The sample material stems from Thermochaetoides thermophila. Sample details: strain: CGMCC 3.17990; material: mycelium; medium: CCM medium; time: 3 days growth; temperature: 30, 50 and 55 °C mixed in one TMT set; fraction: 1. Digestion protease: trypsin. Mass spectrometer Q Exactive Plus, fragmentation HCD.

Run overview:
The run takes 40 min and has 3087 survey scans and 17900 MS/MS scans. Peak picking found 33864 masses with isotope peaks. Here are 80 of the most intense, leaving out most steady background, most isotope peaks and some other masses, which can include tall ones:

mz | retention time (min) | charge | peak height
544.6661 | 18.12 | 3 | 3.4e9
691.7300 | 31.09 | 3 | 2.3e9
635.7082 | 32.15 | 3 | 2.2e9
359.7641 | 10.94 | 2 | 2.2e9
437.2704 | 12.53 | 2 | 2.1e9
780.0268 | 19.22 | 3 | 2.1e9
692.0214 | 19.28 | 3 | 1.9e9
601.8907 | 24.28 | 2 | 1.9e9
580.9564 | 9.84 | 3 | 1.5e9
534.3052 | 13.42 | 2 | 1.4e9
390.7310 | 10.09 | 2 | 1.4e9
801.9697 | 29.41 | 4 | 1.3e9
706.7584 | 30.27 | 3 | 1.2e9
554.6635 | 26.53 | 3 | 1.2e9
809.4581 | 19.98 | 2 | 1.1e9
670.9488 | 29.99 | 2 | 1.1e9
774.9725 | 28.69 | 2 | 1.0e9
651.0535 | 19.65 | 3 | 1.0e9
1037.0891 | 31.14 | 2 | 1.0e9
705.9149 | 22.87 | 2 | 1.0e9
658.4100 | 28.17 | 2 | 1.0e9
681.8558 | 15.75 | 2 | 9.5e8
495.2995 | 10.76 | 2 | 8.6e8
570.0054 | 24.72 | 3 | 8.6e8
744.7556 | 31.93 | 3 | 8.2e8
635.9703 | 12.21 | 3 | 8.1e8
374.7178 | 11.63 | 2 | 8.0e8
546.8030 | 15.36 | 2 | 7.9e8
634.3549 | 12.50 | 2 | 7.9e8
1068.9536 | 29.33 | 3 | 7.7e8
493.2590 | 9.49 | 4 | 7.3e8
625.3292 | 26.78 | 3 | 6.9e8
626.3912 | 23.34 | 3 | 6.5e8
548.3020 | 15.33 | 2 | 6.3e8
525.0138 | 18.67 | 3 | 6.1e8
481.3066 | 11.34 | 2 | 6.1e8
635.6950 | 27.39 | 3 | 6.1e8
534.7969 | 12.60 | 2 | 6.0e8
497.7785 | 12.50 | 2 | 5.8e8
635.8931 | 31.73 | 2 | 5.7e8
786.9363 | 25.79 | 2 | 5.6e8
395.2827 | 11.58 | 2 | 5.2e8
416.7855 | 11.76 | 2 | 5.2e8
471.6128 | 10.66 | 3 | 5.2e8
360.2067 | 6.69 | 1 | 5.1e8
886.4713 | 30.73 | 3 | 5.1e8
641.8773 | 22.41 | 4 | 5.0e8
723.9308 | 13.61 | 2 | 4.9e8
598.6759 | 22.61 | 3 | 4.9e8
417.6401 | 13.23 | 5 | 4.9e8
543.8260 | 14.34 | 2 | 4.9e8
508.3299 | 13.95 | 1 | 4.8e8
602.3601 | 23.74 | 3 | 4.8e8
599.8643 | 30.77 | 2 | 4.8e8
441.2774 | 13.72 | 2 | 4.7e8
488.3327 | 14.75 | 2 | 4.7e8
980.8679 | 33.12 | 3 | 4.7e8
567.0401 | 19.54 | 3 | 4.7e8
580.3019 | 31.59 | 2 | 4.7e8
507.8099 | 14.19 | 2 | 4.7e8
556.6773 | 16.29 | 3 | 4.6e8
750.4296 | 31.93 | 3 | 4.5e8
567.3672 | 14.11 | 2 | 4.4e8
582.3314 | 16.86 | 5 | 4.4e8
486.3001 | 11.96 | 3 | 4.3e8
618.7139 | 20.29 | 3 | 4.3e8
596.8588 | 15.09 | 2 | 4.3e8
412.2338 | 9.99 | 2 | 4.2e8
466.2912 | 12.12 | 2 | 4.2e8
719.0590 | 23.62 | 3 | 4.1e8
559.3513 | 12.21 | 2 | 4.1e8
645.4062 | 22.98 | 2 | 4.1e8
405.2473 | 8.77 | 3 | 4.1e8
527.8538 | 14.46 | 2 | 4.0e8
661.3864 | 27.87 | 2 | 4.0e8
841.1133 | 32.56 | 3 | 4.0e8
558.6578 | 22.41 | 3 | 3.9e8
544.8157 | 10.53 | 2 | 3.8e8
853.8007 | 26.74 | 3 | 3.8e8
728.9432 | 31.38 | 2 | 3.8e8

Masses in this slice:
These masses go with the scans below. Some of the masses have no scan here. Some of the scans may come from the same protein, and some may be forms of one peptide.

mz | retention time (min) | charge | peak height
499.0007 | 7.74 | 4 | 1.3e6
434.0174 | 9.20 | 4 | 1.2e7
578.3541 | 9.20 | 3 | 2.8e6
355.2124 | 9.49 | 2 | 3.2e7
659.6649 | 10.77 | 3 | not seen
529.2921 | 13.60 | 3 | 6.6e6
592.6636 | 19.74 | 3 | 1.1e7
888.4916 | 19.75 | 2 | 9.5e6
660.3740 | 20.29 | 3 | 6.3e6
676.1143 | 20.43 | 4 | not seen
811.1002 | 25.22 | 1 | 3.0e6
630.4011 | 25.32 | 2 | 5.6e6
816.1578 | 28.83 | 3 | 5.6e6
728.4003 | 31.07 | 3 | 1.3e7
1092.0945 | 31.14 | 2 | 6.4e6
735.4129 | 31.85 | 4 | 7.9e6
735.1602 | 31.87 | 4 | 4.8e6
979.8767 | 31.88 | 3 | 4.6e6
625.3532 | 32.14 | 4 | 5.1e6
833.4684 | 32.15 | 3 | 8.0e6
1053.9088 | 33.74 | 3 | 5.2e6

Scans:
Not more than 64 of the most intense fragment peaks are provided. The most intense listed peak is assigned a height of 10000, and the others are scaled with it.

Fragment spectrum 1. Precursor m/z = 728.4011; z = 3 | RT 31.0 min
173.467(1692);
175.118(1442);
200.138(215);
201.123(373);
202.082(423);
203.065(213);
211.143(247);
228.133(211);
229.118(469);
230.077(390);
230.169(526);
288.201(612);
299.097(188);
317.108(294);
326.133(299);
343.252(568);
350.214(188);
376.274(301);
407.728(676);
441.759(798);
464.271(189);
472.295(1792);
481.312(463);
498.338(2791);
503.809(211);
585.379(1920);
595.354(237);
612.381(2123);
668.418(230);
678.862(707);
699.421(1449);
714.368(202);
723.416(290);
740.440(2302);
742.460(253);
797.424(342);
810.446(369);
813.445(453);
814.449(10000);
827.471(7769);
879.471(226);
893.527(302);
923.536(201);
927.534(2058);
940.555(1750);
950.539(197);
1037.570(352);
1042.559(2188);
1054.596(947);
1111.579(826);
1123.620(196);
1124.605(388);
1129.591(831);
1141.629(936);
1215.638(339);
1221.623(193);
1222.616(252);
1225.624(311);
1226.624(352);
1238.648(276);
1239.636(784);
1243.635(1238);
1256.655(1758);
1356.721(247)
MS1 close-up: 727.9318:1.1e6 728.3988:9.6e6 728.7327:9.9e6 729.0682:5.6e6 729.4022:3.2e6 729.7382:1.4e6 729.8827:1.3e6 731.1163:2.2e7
Labelled peaks:
mz,ion
175.118,y1 +R
288.201,y2 +I
498.338,y4 +PL
612.381,y5 +N
740.440,y6 +Q
827.471,y7 +S
940.555,y8 +L
1054.596,y9 +N
1141.629,y10 +S
1256.655,y11 +D
343.252,b1 +[TMT6plex]-I
472.295,b2 +E
585.379,b3 +L
699.421,b4 +N
814.449,b5 +D
927.534,b6 +I
1042.559,b7 +D
1129.591,b8 +S
1243.635,b9 +N
1356.721,b10 +L
481.312,y4-NH3
595.354,y5-NH3
723.416,y6-NH3
810.446,y7-NH3
923.536,y8-NH3
1037.570,y9-NH3
1123.620,y10-H2O
1124.605,y10-NH3
1238.648,y11-H2O
1239.636,y11-NH3
797.424,b5-NH3
1111.579,b8-H2O
1225.624,b9-H2O
1215.638,a9
200.138,internal LN-CO
201.123,internal LS
202.082,internal SN
203.065,internal DS
211.143,internal PL
228.133,internal LN
229.118,internal DI
230.077,internal ND
299.097,internal DSN-H2O
317.108,internal DSN
230.169,intact tag
1226.624,b9-H2O 13C
Assignment: [TMT6plex]-IELNDIDSNLSQNPLIR
ID confidence: 99%
Competing matches: nothing close

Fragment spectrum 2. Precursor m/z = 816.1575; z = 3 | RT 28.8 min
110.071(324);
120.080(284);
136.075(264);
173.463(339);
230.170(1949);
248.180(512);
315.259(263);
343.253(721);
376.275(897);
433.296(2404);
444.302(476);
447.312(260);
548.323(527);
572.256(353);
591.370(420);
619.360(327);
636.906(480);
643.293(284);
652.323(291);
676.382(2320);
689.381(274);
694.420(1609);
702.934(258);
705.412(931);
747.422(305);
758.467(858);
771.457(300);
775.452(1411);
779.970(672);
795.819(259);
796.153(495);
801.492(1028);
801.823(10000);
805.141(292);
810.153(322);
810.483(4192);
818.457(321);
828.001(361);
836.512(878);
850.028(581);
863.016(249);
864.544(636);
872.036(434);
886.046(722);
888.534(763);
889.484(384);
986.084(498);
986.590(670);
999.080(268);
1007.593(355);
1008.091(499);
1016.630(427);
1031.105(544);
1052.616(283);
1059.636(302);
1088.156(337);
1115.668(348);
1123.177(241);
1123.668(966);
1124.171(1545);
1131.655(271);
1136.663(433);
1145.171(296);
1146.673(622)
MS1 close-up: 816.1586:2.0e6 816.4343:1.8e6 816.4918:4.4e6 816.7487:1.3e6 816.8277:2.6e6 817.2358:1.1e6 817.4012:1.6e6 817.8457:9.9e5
Labelled peaks: none made
Assignment: no reliable match

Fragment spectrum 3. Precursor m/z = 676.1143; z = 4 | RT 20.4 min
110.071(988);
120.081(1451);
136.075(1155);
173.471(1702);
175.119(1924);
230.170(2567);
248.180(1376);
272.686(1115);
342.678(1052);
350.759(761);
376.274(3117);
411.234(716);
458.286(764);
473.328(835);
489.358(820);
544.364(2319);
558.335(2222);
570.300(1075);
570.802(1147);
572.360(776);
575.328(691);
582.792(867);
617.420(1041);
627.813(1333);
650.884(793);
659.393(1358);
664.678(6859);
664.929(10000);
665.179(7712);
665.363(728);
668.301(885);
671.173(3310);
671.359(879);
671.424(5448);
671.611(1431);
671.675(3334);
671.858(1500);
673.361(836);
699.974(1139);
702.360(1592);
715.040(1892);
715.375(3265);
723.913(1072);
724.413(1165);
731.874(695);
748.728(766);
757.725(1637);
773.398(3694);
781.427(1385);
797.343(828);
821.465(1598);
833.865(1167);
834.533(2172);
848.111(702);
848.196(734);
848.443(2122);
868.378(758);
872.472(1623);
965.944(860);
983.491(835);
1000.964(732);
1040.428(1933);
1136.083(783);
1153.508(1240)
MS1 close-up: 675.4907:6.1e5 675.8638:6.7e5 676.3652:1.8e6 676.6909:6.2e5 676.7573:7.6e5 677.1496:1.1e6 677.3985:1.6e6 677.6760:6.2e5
Labelled peaks:
mz,ion
175.119,y1 +R
558.335,y5
673.361,y6 +D
983.491,y8 +YF
570.300,y9++ +R
627.813,y10++ +D
1000.964,y17++
350.759,b2++ +[TMT6plex]-K[TMT6plex]L
659.393,b8++
723.913,b9++ +E
781.427,b10++ +D
715.040,b14+++
1136.083,b15++ +Q
757.725,b15+++
650.884,b8-NH3++
671.359,prec-H2O++++
671.611,prec-NH3++++
120.081,imm F
136.075,imm Y
230.170,intact tag
570.802,y9++ 13C
671.858,prec-NH3++++ 13C
715.375,b14+++ 13C
724.413,b9++ 13C
Assignment: [TMT6plex]-K[TMT6plex]LATSTQEEDRYFDQIAAR isolated at M+1
ID confidence: 99%
Competing matches: nothing close

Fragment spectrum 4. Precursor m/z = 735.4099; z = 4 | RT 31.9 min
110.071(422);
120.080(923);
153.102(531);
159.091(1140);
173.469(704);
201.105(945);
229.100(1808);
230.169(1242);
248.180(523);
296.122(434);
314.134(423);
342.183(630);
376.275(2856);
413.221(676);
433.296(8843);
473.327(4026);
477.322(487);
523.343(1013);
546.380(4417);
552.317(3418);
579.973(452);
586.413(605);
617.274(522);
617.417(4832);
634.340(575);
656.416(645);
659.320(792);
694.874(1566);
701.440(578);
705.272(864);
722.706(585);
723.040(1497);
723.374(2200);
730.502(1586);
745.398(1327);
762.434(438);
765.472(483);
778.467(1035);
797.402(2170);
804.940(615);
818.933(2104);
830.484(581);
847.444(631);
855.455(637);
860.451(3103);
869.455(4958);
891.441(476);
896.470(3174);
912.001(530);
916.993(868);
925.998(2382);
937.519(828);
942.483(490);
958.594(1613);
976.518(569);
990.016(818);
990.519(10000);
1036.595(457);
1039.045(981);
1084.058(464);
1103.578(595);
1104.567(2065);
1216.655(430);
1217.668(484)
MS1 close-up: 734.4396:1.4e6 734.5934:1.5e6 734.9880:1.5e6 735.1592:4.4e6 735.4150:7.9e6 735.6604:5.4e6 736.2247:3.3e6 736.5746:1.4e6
Labelled peaks:
mz,ion
376.275,y1 +K[TMT6plex]
433.296,y2 +G
546.380,y3 +L
617.417,y4 +A
730.502,y5 +I
958.594,y7 +PM
552.317,b6++
694.874,b9++ +PGM
745.398,b10++ +T
818.933,b11++ +F
869.455,b12++ +T
925.998,b13++ +I
990.519,b14++ +E
1039.045,b15++ +P
1104.567,b16++ +M
860.451,b12-H2O++
916.993,b13-H2O++
201.105,internal PM-CO
229.100,internal PM
342.183,internal PMI
413.221,internal PMIA
120.080,imm F
230.169,intact tag
Assignment: [TMT6plex]-AVGEC[Carbamidomethyl]K[TMT6plex]PGMTFTIEPMIALGK[TMT6plex] isolated at M+1
ID confidence: 99%
Competing matches: nothing close

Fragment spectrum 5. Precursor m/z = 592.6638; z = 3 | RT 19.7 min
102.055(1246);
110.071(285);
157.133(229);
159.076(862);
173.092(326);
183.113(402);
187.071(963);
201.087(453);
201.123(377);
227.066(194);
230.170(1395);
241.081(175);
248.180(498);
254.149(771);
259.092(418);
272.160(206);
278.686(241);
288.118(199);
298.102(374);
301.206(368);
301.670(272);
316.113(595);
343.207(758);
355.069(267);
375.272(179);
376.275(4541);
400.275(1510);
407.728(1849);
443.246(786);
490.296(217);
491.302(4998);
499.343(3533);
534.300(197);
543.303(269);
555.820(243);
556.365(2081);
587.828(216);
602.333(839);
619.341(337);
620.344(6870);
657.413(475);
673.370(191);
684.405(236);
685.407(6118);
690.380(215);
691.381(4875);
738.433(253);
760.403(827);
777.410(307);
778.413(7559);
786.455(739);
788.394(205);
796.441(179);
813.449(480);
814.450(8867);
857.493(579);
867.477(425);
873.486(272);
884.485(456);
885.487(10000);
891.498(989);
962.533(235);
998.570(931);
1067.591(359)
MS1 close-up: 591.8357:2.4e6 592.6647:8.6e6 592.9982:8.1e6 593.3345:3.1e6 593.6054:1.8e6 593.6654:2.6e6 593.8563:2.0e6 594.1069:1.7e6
Labelled peaks:
mz,ion
376.275,y1 +K[TMT6plex]
491.302,y2 +D
620.344,y3 +E
691.381,y4 +A
778.413,y5 +S
891.498,y6 +L
962.533,y7 +A
301.206,b1 +[TMT6plex]-A
400.275,b2 +V
499.343,b3 +V
556.365,b4 +G
685.407,b5 +E
814.450,b6 +E
885.487,b7 +A
998.570,b8 +L
602.333,y3-H2O
301.670,y3-H2O++
673.370,y4-H2O
760.403,y5-H2O
873.486,y6-H2O
796.441,b6-H2O
867.477,b7-H2O
1067.591,b9-H2O
657.413,a5
786.455,a6
857.493,a7
159.076,internal SA
173.092,internal EA-CO
183.113,internal LS-H2O
187.071,internal GE
201.087,internal EA
201.123,internal LS
241.081,internal EE-H2O
254.149,internal ALS-H2O
259.092,internal EE
272.160,internal ALS
288.118,internal SAE
298.102,internal GEE-H2O
316.113,internal GEE
102.055,imm E
230.170,intact tag
Assignment: [TMT6plex]-AVVGEEALSAEDK[TMT6plex]
ID confidence: 99%
Competing matches: nothing close

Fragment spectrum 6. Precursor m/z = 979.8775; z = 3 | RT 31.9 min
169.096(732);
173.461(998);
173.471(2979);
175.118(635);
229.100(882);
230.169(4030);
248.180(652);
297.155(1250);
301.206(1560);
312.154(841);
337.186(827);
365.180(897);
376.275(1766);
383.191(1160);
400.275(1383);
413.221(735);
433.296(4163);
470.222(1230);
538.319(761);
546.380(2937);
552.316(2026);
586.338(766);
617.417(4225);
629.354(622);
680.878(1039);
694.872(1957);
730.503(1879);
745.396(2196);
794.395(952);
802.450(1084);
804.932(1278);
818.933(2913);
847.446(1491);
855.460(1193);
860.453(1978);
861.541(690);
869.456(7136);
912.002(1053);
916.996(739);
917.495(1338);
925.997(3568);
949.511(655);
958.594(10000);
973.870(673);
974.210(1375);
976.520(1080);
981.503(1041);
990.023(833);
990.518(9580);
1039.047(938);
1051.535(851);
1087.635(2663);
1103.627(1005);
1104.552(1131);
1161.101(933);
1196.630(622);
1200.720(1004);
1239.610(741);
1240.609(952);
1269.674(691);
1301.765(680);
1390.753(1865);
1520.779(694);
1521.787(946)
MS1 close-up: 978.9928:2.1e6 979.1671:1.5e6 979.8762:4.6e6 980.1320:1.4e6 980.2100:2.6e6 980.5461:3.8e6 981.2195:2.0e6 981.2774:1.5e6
Labelled peaks:
mz,ion
376.275,y1 +K[TMT6plex]
433.296,y2 +G
546.380,y3 +L
617.417,y4 +A
730.503,y5 +I
861.541,y6 +M
958.594,y7 +P
1087.635,y8 +E
1200.720,y9 +I
1301.765,y10 +T
1269.674,y19++
301.206,b1 +[TMT6plex]-A
400.275,b2 +V
586.338,b4 +GE
1103.627,b6 +C[Carbamidomethyl]K[TMT6plex]
552.316,b6++
629.354,b8++ +PG
694.872,b9++ +M
745.396,b10++ +T
818.933,b11++ +F
869.456,b12++ +T
925.997,b13++ +I
990.518,b14++ +E
1039.047,b15++ +P
1161.101,b17++ +MI
1196.630,b18++ +A
860.453,b12-H2O++
916.996,b13-H2O++
981.503,b14-H2O++
973.870,prec-H2O+++
229.100,internal PM
413.221,internal PMIA
230.169,intact tag
917.495,b13-H2O++ 13C
974.210,prec-H2O+++ 13C
Assignment: [TMT6plex]-AVGEC[Carbamidomethyl]K[TMT6plex]PGMTFTIEPMIALGK[TMT6plex]
ID confidence: 99%
Competing matches: nothing close

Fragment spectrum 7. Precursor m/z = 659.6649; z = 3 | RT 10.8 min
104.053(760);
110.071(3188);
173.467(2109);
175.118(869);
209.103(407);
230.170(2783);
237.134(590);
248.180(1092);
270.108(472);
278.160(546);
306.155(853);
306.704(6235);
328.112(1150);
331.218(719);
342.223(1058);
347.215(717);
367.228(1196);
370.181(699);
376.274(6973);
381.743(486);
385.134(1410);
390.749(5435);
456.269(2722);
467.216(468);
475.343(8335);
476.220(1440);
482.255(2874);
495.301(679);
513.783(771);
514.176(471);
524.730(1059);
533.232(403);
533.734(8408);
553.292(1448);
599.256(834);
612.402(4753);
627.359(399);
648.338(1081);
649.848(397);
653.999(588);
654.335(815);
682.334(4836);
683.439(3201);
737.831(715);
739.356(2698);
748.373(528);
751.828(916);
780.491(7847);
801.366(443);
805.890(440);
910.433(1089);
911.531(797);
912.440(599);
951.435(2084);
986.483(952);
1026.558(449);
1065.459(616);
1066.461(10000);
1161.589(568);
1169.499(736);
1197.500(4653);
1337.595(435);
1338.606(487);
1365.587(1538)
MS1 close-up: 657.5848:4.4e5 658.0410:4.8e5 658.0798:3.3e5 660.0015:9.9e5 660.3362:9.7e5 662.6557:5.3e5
Labelled peaks:
mz,ion
376.274,y1 +K[TMT6plex]
475.343,y2 +V
612.402,y3 +H
306.704,y3++
683.439,y4 +A
342.223,y4++
780.491,y5 +P
390.749,y5++
911.531,y6 +M
456.269,y6++
1026.558,y7 +D
513.783,y7++
648.338,y10++ +GPD
748.373,y12++ +AE
805.890,y13++ +D
367.228,b1 +[TMT6plex]-H
482.255,b2 +D
553.292,b3 +A
682.334,b4 +E
739.356,b5 +G
370.181,b5++
951.435,b7 +PD
476.220,b7++
1066.461,b8 +D
533.734,b8++
1197.500,b9 +M
599.256,b9++
1365.587,b11 +PA
751.828,b12++ +H
801.366,b13++ +V
467.216,b7-H2O++
524.730,b8-H2O++
654.335,a4
1169.499,a9
1337.595,a11
209.103,internal AH
237.134,internal HV
270.108,internal GPD
306.155,internal PAH
328.112,internal PDD
385.134,internal GPDD
104.053,imm M
110.071,imm H
230.170,intact tag
1338.606,a11 13C
Assignment: [TMT6plex]-HDAEGPDDMPAHVK[TMT6plex]
ID confidence: 99%
Competing matches: nothing close

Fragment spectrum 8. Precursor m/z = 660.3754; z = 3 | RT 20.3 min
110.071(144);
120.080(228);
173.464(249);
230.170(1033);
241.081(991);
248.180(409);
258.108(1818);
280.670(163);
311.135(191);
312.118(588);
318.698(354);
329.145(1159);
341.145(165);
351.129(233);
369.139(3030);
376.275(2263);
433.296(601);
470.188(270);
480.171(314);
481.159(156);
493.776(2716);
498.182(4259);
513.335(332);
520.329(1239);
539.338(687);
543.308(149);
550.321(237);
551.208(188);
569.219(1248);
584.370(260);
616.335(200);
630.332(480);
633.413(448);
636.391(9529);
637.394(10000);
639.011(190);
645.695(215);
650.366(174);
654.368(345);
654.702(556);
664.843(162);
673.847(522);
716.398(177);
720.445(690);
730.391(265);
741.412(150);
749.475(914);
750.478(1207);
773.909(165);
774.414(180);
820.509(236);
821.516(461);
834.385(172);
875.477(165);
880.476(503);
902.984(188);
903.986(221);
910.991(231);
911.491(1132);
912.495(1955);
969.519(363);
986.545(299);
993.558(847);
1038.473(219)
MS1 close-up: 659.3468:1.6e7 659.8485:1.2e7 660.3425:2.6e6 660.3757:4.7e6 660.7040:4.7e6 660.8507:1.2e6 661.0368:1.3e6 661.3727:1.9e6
Labelled peaks:
mz,ion
376.275,y1 +K[TMT6plex]
433.296,y2 +G
520.329,y3 +S
633.413,y4 +L
720.445,y5 +S
880.476,y6 +C[Carbamidomethyl]
993.558,y7 +I
280.670,b3++ +[TMT6plex]-SSR
986.545,b7
493.776,b7++
550.321,b8++ +I
630.332,b9++ +C[Carbamidomethyl]
673.847,b10++ +S
730.391,b11++ +L
773.909,b12++ +S
543.308,b3-NH3
741.412,b5-NH3
969.519,b7-NH3
664.843,b10-H2O++
654.368,prec-H2O+++
230.170,intact tag
654.702,prec-H2O+++ 13C
774.414,b12++ 13C
Assignment: [TMT6plex]-SSRPTIDIC[Carbamidomethyl]SLSGK[TMT6plex]
ID confidence: 90%
Competing matches: nothing close

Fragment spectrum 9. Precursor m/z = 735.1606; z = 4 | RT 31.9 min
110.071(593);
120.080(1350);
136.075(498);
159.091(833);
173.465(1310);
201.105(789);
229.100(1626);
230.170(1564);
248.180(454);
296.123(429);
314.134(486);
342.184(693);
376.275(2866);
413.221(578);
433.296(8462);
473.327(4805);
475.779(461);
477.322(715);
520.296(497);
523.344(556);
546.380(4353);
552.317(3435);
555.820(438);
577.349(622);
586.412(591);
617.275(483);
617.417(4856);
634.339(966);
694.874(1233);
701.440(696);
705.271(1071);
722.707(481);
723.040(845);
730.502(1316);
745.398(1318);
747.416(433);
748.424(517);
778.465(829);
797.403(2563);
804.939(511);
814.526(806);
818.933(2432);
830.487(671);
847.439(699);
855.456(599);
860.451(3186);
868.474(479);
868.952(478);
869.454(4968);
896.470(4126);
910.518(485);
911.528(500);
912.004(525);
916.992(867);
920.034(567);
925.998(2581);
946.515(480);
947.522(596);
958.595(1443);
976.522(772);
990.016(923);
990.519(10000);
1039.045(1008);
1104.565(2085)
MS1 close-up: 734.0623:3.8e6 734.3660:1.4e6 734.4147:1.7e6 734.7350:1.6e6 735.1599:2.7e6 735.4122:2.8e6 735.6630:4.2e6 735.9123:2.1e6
The same neutral mass as scan 6, at another charge and at about the same time. Recurring here: scan 6's b14++, b15++, y1, y2, y3, y4, y5 and y7.
Labelled peaks:
mz,ion
376.275,y1 +K[TMT6plex]
433.296,y2 +G
546.380,y3 +L
617.417,y4 +A
730.502,y5 +I
958.595,y7 +PM
552.317,b6++
694.874,b9++ +PGM
745.398,b10++ +T
818.933,b11++ +F
869.454,b12++ +T
925.998,b13++ +I
990.519,b14++ +E
1039.045,b15++ +P
1104.565,b16++ +M
860.451,b12-H2O++
916.992,b13-H2O++
201.105,internal PM-CO
229.100,internal PM
342.184,internal PMI
413.221,internal PMIA
120.080,imm F
230.170,intact tag
Assignment: [TMT6plex]-AVGEC[Carbamidomethyl]K[TMT6plex]PGMTFTIEPMIALGK[TMT6plex]
ID confidence: 99%
Competing matches: nothing close

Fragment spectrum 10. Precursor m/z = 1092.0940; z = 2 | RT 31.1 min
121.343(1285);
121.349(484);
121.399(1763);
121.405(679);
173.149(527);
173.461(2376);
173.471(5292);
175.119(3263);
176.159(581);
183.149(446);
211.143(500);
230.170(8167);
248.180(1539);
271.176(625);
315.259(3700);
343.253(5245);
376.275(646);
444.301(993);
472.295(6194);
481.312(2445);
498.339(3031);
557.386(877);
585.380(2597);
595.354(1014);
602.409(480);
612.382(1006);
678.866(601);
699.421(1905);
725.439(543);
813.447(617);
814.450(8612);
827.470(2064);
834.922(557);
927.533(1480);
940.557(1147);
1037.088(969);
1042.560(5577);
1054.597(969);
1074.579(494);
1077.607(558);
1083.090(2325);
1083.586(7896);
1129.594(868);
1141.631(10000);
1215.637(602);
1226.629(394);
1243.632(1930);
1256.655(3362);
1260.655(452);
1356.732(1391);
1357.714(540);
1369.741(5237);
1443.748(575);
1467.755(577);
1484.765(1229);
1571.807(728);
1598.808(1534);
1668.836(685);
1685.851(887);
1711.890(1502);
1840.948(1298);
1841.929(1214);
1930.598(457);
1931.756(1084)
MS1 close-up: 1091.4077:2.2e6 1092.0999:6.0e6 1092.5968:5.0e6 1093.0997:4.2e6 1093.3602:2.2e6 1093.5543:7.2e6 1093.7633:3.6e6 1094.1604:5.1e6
Same neutral mass as scan 1, in a different charge state and at about the same time. Recurring here: that scan's y1, y4, y5, y7, y8, y9, y10 and y11.
Labelled peaks:
mz,ion
175.119,y1 +R
498.339,y4 +PLI
612.382,y5 +N
827.470,y7 +SQ
940.557,y8 +L
1054.597,y9 +N
1141.631,y10 +S
1256.655,y11 +D
1369.741,y12 +I
1484.765,y13 +D
1598.808,y14 +N
1711.890,y15 +L
1840.948,y16 +E
343.253,b1 +[TMT6plex]-I
472.295,b2 +E
585.380,b3 +L
699.421,b4 +N
814.450,b5 +D
927.533,b6 +I
1042.560,b7 +D
1129.594,b8 +S
1243.632,b9 +N
1443.748,b11 +LS
1571.807,b12 +Q
1685.851,b13 +N
271.176,y2-NH3
481.312,y4-NH3
595.354,y5-NH3
1668.836,b13-NH3
315.259,a1
444.301,a2
557.386,a3
1215.637,a9
1083.090,prec-H2O++
1083.586,prec-NH3++
183.149,internal PL-CO
211.143,internal PL
230.170,intact tag
Assignment: [TMT6plex]-IELNDIDSNLSQNPLIR
ID confidence: 99%
Competing matches: nothing close

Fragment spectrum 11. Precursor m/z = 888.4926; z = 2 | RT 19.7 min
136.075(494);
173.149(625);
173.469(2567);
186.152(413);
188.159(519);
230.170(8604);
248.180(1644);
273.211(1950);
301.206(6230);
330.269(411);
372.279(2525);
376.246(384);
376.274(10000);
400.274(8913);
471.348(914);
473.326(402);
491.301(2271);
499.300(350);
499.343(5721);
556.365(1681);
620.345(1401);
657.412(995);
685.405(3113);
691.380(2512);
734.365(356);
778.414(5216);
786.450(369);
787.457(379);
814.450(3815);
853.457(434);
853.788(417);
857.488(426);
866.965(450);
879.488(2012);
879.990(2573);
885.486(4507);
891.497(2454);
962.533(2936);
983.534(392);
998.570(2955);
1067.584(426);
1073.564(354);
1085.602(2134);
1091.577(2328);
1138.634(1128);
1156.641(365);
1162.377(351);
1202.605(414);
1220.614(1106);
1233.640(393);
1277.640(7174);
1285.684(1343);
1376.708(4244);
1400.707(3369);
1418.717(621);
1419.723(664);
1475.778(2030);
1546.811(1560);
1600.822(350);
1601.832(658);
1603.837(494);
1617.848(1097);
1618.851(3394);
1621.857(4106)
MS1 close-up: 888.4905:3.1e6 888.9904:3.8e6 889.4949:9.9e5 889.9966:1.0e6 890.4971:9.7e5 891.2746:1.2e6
Same neutral mass as scan 5, at another charge and at about the same time. Recurring here: that scan's b8, y1, y2, y3, y4, y5, y6 and y7.
Labelled peaks:
mz,ion
376.274,y1 +K[TMT6plex]
491.301,y2 +D
620.345,y3 +E
691.380,y4 +A
778.414,y5 +S
891.497,y6 +L
962.533,y7 +A
1091.577,y8 +E
1220.614,y9 +E
1277.640,y10 +G
1376.708,y11 +V
1475.778,y12 +V
301.206,b1 +[TMT6plex]-A
400.274,b2 +V
499.343,b3 +V
556.365,b4 +G
685.405,b5 +E
814.450,b6 +E
885.486,b7 +A
998.570,b8 +L
1085.602,b9 +S
1156.641,b10 +A
1285.684,b11 +E
1400.707,b12 +D
1073.564,y8-H2O
1202.605,y9-H2O
1067.584,b9-H2O
1138.634,b10-H2O
273.211,a1
372.279,a2
471.348,a3
657.412,a5
786.450,a6
857.488,a7
879.488,prec-H2O++
230.170,intact tag
879.990,prec-H2O++ 13C
Assignment: [TMT6plex]-AVVGEEALSAEDK[TMT6plex]
ID confidence: 99%
Competing matches: nothing close

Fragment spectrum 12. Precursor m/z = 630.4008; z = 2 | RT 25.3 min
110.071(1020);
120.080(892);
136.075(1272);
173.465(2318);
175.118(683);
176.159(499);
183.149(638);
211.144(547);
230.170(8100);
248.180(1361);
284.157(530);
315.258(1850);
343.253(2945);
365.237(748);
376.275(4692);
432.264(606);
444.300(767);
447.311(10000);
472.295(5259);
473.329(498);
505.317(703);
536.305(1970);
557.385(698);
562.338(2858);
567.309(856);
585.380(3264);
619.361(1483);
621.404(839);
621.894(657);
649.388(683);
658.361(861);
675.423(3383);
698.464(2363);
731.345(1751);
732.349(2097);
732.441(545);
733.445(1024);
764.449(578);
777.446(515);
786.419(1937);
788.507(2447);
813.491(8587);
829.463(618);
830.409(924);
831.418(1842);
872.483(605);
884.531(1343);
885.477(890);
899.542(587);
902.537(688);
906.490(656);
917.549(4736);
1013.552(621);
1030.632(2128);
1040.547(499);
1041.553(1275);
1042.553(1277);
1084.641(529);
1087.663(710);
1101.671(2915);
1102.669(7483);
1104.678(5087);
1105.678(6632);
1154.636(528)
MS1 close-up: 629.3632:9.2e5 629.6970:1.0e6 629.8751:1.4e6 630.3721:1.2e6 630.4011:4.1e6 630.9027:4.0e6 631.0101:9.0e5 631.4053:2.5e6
Labelled peaks:
mz,ion
376.275,y1 +K[TMT6plex]
447.311,y2 +A
562.338,y3 +D
675.423,y4 +L
788.507,y5 +I
917.549,y6 +E
343.253,b1 +[TMT6plex]-I
472.295,b2 +E
585.380,b3 +I
698.464,b4 +L
813.491,b5 +D
884.531,b6 +A
899.542,y6-H2O
315.258,a1
444.300,a2
557.385,a3
621.894,prec-NH3++
230.170,intact tag
Assignment: [TMT6plex]-IEILDAK[TMT6plex]
ID confidence: 99%
Competing matches: nothing close

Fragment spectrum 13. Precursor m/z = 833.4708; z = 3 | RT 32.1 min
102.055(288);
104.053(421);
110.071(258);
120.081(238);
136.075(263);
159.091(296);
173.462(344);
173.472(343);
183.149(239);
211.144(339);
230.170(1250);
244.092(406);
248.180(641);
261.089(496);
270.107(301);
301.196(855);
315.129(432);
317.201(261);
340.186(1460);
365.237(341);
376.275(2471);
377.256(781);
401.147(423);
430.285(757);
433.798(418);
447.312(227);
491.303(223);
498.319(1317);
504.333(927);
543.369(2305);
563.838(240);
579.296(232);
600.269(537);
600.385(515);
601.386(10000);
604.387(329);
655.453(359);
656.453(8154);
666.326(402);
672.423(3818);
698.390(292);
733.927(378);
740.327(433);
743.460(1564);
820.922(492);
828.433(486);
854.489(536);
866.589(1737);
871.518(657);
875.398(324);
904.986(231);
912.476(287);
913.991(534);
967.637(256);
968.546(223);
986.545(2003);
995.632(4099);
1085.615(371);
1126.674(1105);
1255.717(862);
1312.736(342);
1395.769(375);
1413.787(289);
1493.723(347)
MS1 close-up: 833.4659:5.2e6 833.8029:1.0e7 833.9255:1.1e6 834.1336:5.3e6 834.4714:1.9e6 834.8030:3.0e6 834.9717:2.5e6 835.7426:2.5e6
Labelled peaks:
mz,ion
376.275,y1 +K[TMT6plex]
504.333,y2 +Q
601.386,y3 +P
301.196,y3++
672.423,y4 +A
743.460,y5 +A
871.518,y6 +Q
986.545,y7 +D
1085.615,y8 +V
317.201,b1 +[TMT6plex]-S
430.285,b2 +I
543.369,b3 +I
656.453,b4 +L
866.589,b6 +PL
995.632,b7 +E
1126.674,b8 +M
1255.717,b9 +E
1312.736,b10 +G
1413.787,b11 +T
854.489,y6-NH3
1395.769,b11-H2O
967.637,a7
183.149,internal LP-CO
211.144,internal LP
244.092,internal DQ
261.089,internal EM
315.129,internal DQA
340.186,internal PLE
600.269,internal PLEME
102.055,imm E
104.053,imm M
230.170,intact tag
Assignment: [TMT6plex]-SIILPLEMEGTVDQAAPQK[TMT6plex]
ID confidence: 99%
Competing matches: nothing close

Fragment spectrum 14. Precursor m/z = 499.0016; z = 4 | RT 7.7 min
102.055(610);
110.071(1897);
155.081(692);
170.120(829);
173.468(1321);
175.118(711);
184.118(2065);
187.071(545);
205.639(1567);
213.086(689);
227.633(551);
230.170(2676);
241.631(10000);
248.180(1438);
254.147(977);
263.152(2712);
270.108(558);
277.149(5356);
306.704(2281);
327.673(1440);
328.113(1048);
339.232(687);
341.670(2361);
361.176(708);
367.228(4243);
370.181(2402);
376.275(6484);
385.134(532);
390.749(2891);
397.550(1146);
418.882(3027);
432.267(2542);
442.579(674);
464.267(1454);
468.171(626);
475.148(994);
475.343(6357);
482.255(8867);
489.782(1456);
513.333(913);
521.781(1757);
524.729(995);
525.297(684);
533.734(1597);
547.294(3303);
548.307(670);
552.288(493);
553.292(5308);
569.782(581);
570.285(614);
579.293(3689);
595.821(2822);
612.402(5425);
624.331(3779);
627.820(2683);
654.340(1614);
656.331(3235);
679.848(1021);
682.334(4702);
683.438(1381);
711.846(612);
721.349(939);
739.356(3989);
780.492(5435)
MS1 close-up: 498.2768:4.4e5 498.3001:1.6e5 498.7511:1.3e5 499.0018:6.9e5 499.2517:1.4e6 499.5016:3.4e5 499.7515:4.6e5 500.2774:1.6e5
Relative to scan 7, the neutral mass is about 16.00 Da heavier. Recurring here: that scan's b8++, y1, y2, y3, y3++, y4, y5 and y5++. Moved by the same mass, divided by the ion's charge: scan 7's y6++ to 464.267, y7++ to 521.781, y10++ to 656.331.
Labelled peaks:
mz,ion
376.275,y1 +K[TMT6plex]
475.343,y2 +V
612.402,y3 +H
306.704,y3++
683.438,y4 +A
780.492,y5 +P
390.749,y5++
464.267,y6++ +M[Oxidation]
521.781,y7++ +D
579.293,y8++ +D
627.820,y9++ +P
418.882,y9+++
656.331,y10++ +G
367.228,b1 +[TMT6plex]-H
184.118,b1++
482.255,b2 +D
241.631,b2++
553.292,b3 +A
277.149,b3++
682.334,b4 +E
341.670,b4++
739.356,b5 +G
370.181,b5++
533.734,b8++ +PDD
432.267,y6-CH4SO++
489.782,y7-CH4SO++
547.294,y8-CH4SO++
570.285,y8-H2O++
595.821,y9-CH4SO++
624.331,y10-CH4SO++
711.846,y11-H2O++
721.349,b5-H2O
361.176,b5-H2O++
524.729,b8-H2O++
339.232,a1
525.297,a3
654.340,a4
155.081,internal GP
187.071,internal DA
213.086,internal PD
270.108,internal GPD
328.113,internal PDD
385.134,internal GPDD
475.148,internal PDDM[Oxidation]
102.055,imm E
110.071,imm H
230.170,intact tag
Assignment: [TMT6plex]-HDAEGPDDM[Oxidation]PAHVK[TMT6plex]
ID confidence: 99%
Competing matches: nothing close

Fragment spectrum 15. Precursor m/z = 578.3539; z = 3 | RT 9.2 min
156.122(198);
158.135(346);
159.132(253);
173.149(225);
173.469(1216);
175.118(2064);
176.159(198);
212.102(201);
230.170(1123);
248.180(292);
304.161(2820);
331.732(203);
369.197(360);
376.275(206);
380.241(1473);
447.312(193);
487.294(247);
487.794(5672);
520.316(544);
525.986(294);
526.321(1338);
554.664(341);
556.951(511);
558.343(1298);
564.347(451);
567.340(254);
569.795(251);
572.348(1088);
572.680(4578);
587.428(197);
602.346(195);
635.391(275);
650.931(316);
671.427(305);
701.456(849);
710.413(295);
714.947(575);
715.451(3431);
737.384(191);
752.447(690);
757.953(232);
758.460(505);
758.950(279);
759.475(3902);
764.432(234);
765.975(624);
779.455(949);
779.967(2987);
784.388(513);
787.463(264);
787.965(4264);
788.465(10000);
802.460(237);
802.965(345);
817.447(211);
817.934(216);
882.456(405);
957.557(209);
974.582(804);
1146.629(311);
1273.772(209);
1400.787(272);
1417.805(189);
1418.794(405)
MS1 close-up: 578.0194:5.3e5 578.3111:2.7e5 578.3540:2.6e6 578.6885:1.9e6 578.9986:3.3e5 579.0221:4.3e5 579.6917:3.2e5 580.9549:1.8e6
Labelled peaks:
mz,ion
175.118,y1 +R
304.161,y2 +E
974.582,y6
487.794,y6++
1146.629,y8 +GD
587.428,b1 +[TMT6plex]-K[TMT6plex]
759.475,b3 +GD
380.241,b3++
650.931,b6++ +IAK[TMT6plex]
715.451,b7++ +E
779.967,b8++ +E
957.557,y6-NH3
572.348,prec-H2O+++
572.680,prec-NH3+++
558.343,internal AK[TMT6plex]E
671.427,internal IAK[TMT6plex]E
230.170,intact tag
Assignment: [TMT6plex]-K[TMT6plex]GDIAK[TMT6plex]EER
ID confidence: 98%
Competing matches: nothing close

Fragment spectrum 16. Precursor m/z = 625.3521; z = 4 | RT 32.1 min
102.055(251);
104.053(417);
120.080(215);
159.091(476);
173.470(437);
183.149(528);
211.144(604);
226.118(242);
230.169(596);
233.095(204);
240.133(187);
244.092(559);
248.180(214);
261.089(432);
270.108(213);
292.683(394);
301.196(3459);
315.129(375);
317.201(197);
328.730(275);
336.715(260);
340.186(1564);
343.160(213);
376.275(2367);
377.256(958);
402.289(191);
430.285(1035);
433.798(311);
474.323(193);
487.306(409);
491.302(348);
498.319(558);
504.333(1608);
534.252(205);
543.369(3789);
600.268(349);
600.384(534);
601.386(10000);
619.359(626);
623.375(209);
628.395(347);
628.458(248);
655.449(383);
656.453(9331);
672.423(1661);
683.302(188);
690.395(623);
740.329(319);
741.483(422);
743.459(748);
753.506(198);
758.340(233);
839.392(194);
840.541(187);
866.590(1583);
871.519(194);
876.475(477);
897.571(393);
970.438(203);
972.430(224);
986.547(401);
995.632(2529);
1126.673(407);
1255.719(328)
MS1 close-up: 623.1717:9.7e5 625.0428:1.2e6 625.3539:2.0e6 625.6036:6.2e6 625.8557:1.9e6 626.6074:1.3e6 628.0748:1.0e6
The same neutral mass as scan 13, at another charge and at about the same time. Recurring here: scan 13's y1, y2, y3, y3++, y4, y5, y6 and y7.
Labelled peaks:
mz,ion
376.275,y1 +K[TMT6plex]
504.333,y2 +Q
601.386,y3 +P
301.196,y3++
672.423,y4 +A
336.715,y4++
743.459,y5 +A
871.519,y6 +Q
986.547,y7 +D
317.201,b1 +[TMT6plex]-S
430.285,b2 +I
543.369,b3 +I
656.453,b4 +L
753.506,b5 +P
866.590,b6 +L
995.632,b7 +E
1126.673,b8 +M
1255.719,b9 +E
487.306,y2-NH3
292.683,y3-NH3++
402.289,a2
628.458,a4
183.149,internal LP-CO
211.144,internal LP
226.118,internal PQ
233.095,internal EM-CO
240.133,internal AAP
244.092,internal DQ
261.089,internal EM
315.129,internal DQA
340.186,internal PLE
343.160,internal VDQ
600.268,internal PLEME
102.055,imm E
104.053,imm M
230.169,intact tag
Assignment: [TMT6plex]-SIILPLEMEGTVDQAAPQK[TMT6plex]
ID confidence: 99%
Competing matches: nothing close

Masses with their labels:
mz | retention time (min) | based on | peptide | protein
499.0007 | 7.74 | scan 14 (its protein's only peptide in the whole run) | [TMT6plex]-HDAEGPDDM[Oxidation]PAHVK[TMT6plex] | Uncharacterized protein (G0S692) (rests on one peptide)
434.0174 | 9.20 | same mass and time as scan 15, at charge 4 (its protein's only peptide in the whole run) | [TMT6plex]-K[TMT6plex]GDIAK[TMT6plex]EER | Autophagy-related protein 27 (G0RYL7) (rests on one peptide)
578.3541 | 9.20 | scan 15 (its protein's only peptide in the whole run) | [TMT6plex]-K[TMT6plex]GDIAK[TMT6plex]EER | Autophagy-related protein 27 (G0RYL7) (rests on one peptide)
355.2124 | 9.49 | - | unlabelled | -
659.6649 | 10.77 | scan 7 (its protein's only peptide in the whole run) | [TMT6plex]-HDAEGPDDMPAHVK[TMT6plex] | Uncharacterized protein (G0S692) (rests on one peptide)
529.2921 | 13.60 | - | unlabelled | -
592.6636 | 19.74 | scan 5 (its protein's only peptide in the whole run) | [TMT6plex]-AVVGEEALSAEDK[TMT6plex] | Vacuolar proton pump subunit B (G0RY39) (rests on one peptide)
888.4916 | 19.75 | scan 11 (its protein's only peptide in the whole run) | [TMT6plex]-AVVGEEALSAEDK[TMT6plex] | Vacuolar proton pump subunit B (G0RY39) (rests on one peptide)
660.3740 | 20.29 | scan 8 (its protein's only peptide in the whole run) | [TMT6plex]-SSRPTIDIC[Carbamidomethyl]SLSGK[TMT6plex] | Probable vacuolar protein sorting-associated protein 16 homolog (G0S6M7) (rests on one peptide)
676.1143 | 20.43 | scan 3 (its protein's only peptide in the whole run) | [TMT6plex]-K[TMT6plex]LATSTQEEDRYFDQIAAR isolated at M+1 | Protein FYV10 (G0S679) (rests on one peptide)
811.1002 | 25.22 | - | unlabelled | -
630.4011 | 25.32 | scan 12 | [TMT6plex]-IEILDAK[TMT6plex] | Methionine aminopeptidase (G0S2M9)
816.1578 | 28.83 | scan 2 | unlabelled | -
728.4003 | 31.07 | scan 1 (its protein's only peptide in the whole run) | [TMT6plex]-IELNDIDSNLSQNPLIR | Alpha-aminoadipate reductase (G0SC05) (rests on one peptide)
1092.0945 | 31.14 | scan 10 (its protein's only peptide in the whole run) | [TMT6plex]-IELNDIDSNLSQNPLIR | Alpha-aminoadipate reductase (G0SC05) (rests on one peptide)
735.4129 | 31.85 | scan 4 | [TMT6plex]-AVGEC[Carbamidomethyl]K[TMT6plex]PGMTFTIEPMIALGK[TMT6plex] isolated at M+1 | Methionine aminopeptidase (G0S2M9)
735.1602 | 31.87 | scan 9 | [TMT6plex]-AVGEC[Carbamidomethyl]K[TMT6plex]PGMTFTIEPMIALGK[TMT6plex] | Methionine aminopeptidase (G0S2M9)
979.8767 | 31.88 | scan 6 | [TMT6plex]-AVGEC[Carbamidomethyl]K[TMT6plex]PGMTFTIEPMIALGK[TMT6plex] | Methionine aminopeptidase (G0S2M9)
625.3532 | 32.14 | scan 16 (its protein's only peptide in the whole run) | [TMT6plex]-SIILPLEMEGTVDQAAPQK[TMT6plex] | Ubiquitin-like modifier-activating enzyme ATG7 (G0SDM2) (rests on one peptide)
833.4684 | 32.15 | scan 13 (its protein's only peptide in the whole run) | [TMT6plex]-SIILPLEMEGTVDQAAPQK[TMT6plex] | Ubiquitin-like modifier-activating enzyme ATG7 (G0SDM2) (rests on one peptide)
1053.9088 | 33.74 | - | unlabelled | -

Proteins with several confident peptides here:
- Scans 4, 6, 9 and 12: 2 peptides of Methionine aminopeptidase (CTHT_0017810, G0S2M9, Chaetomium thermophilum). These scans cover residues 79-85 and 268-288 of its 352 residues.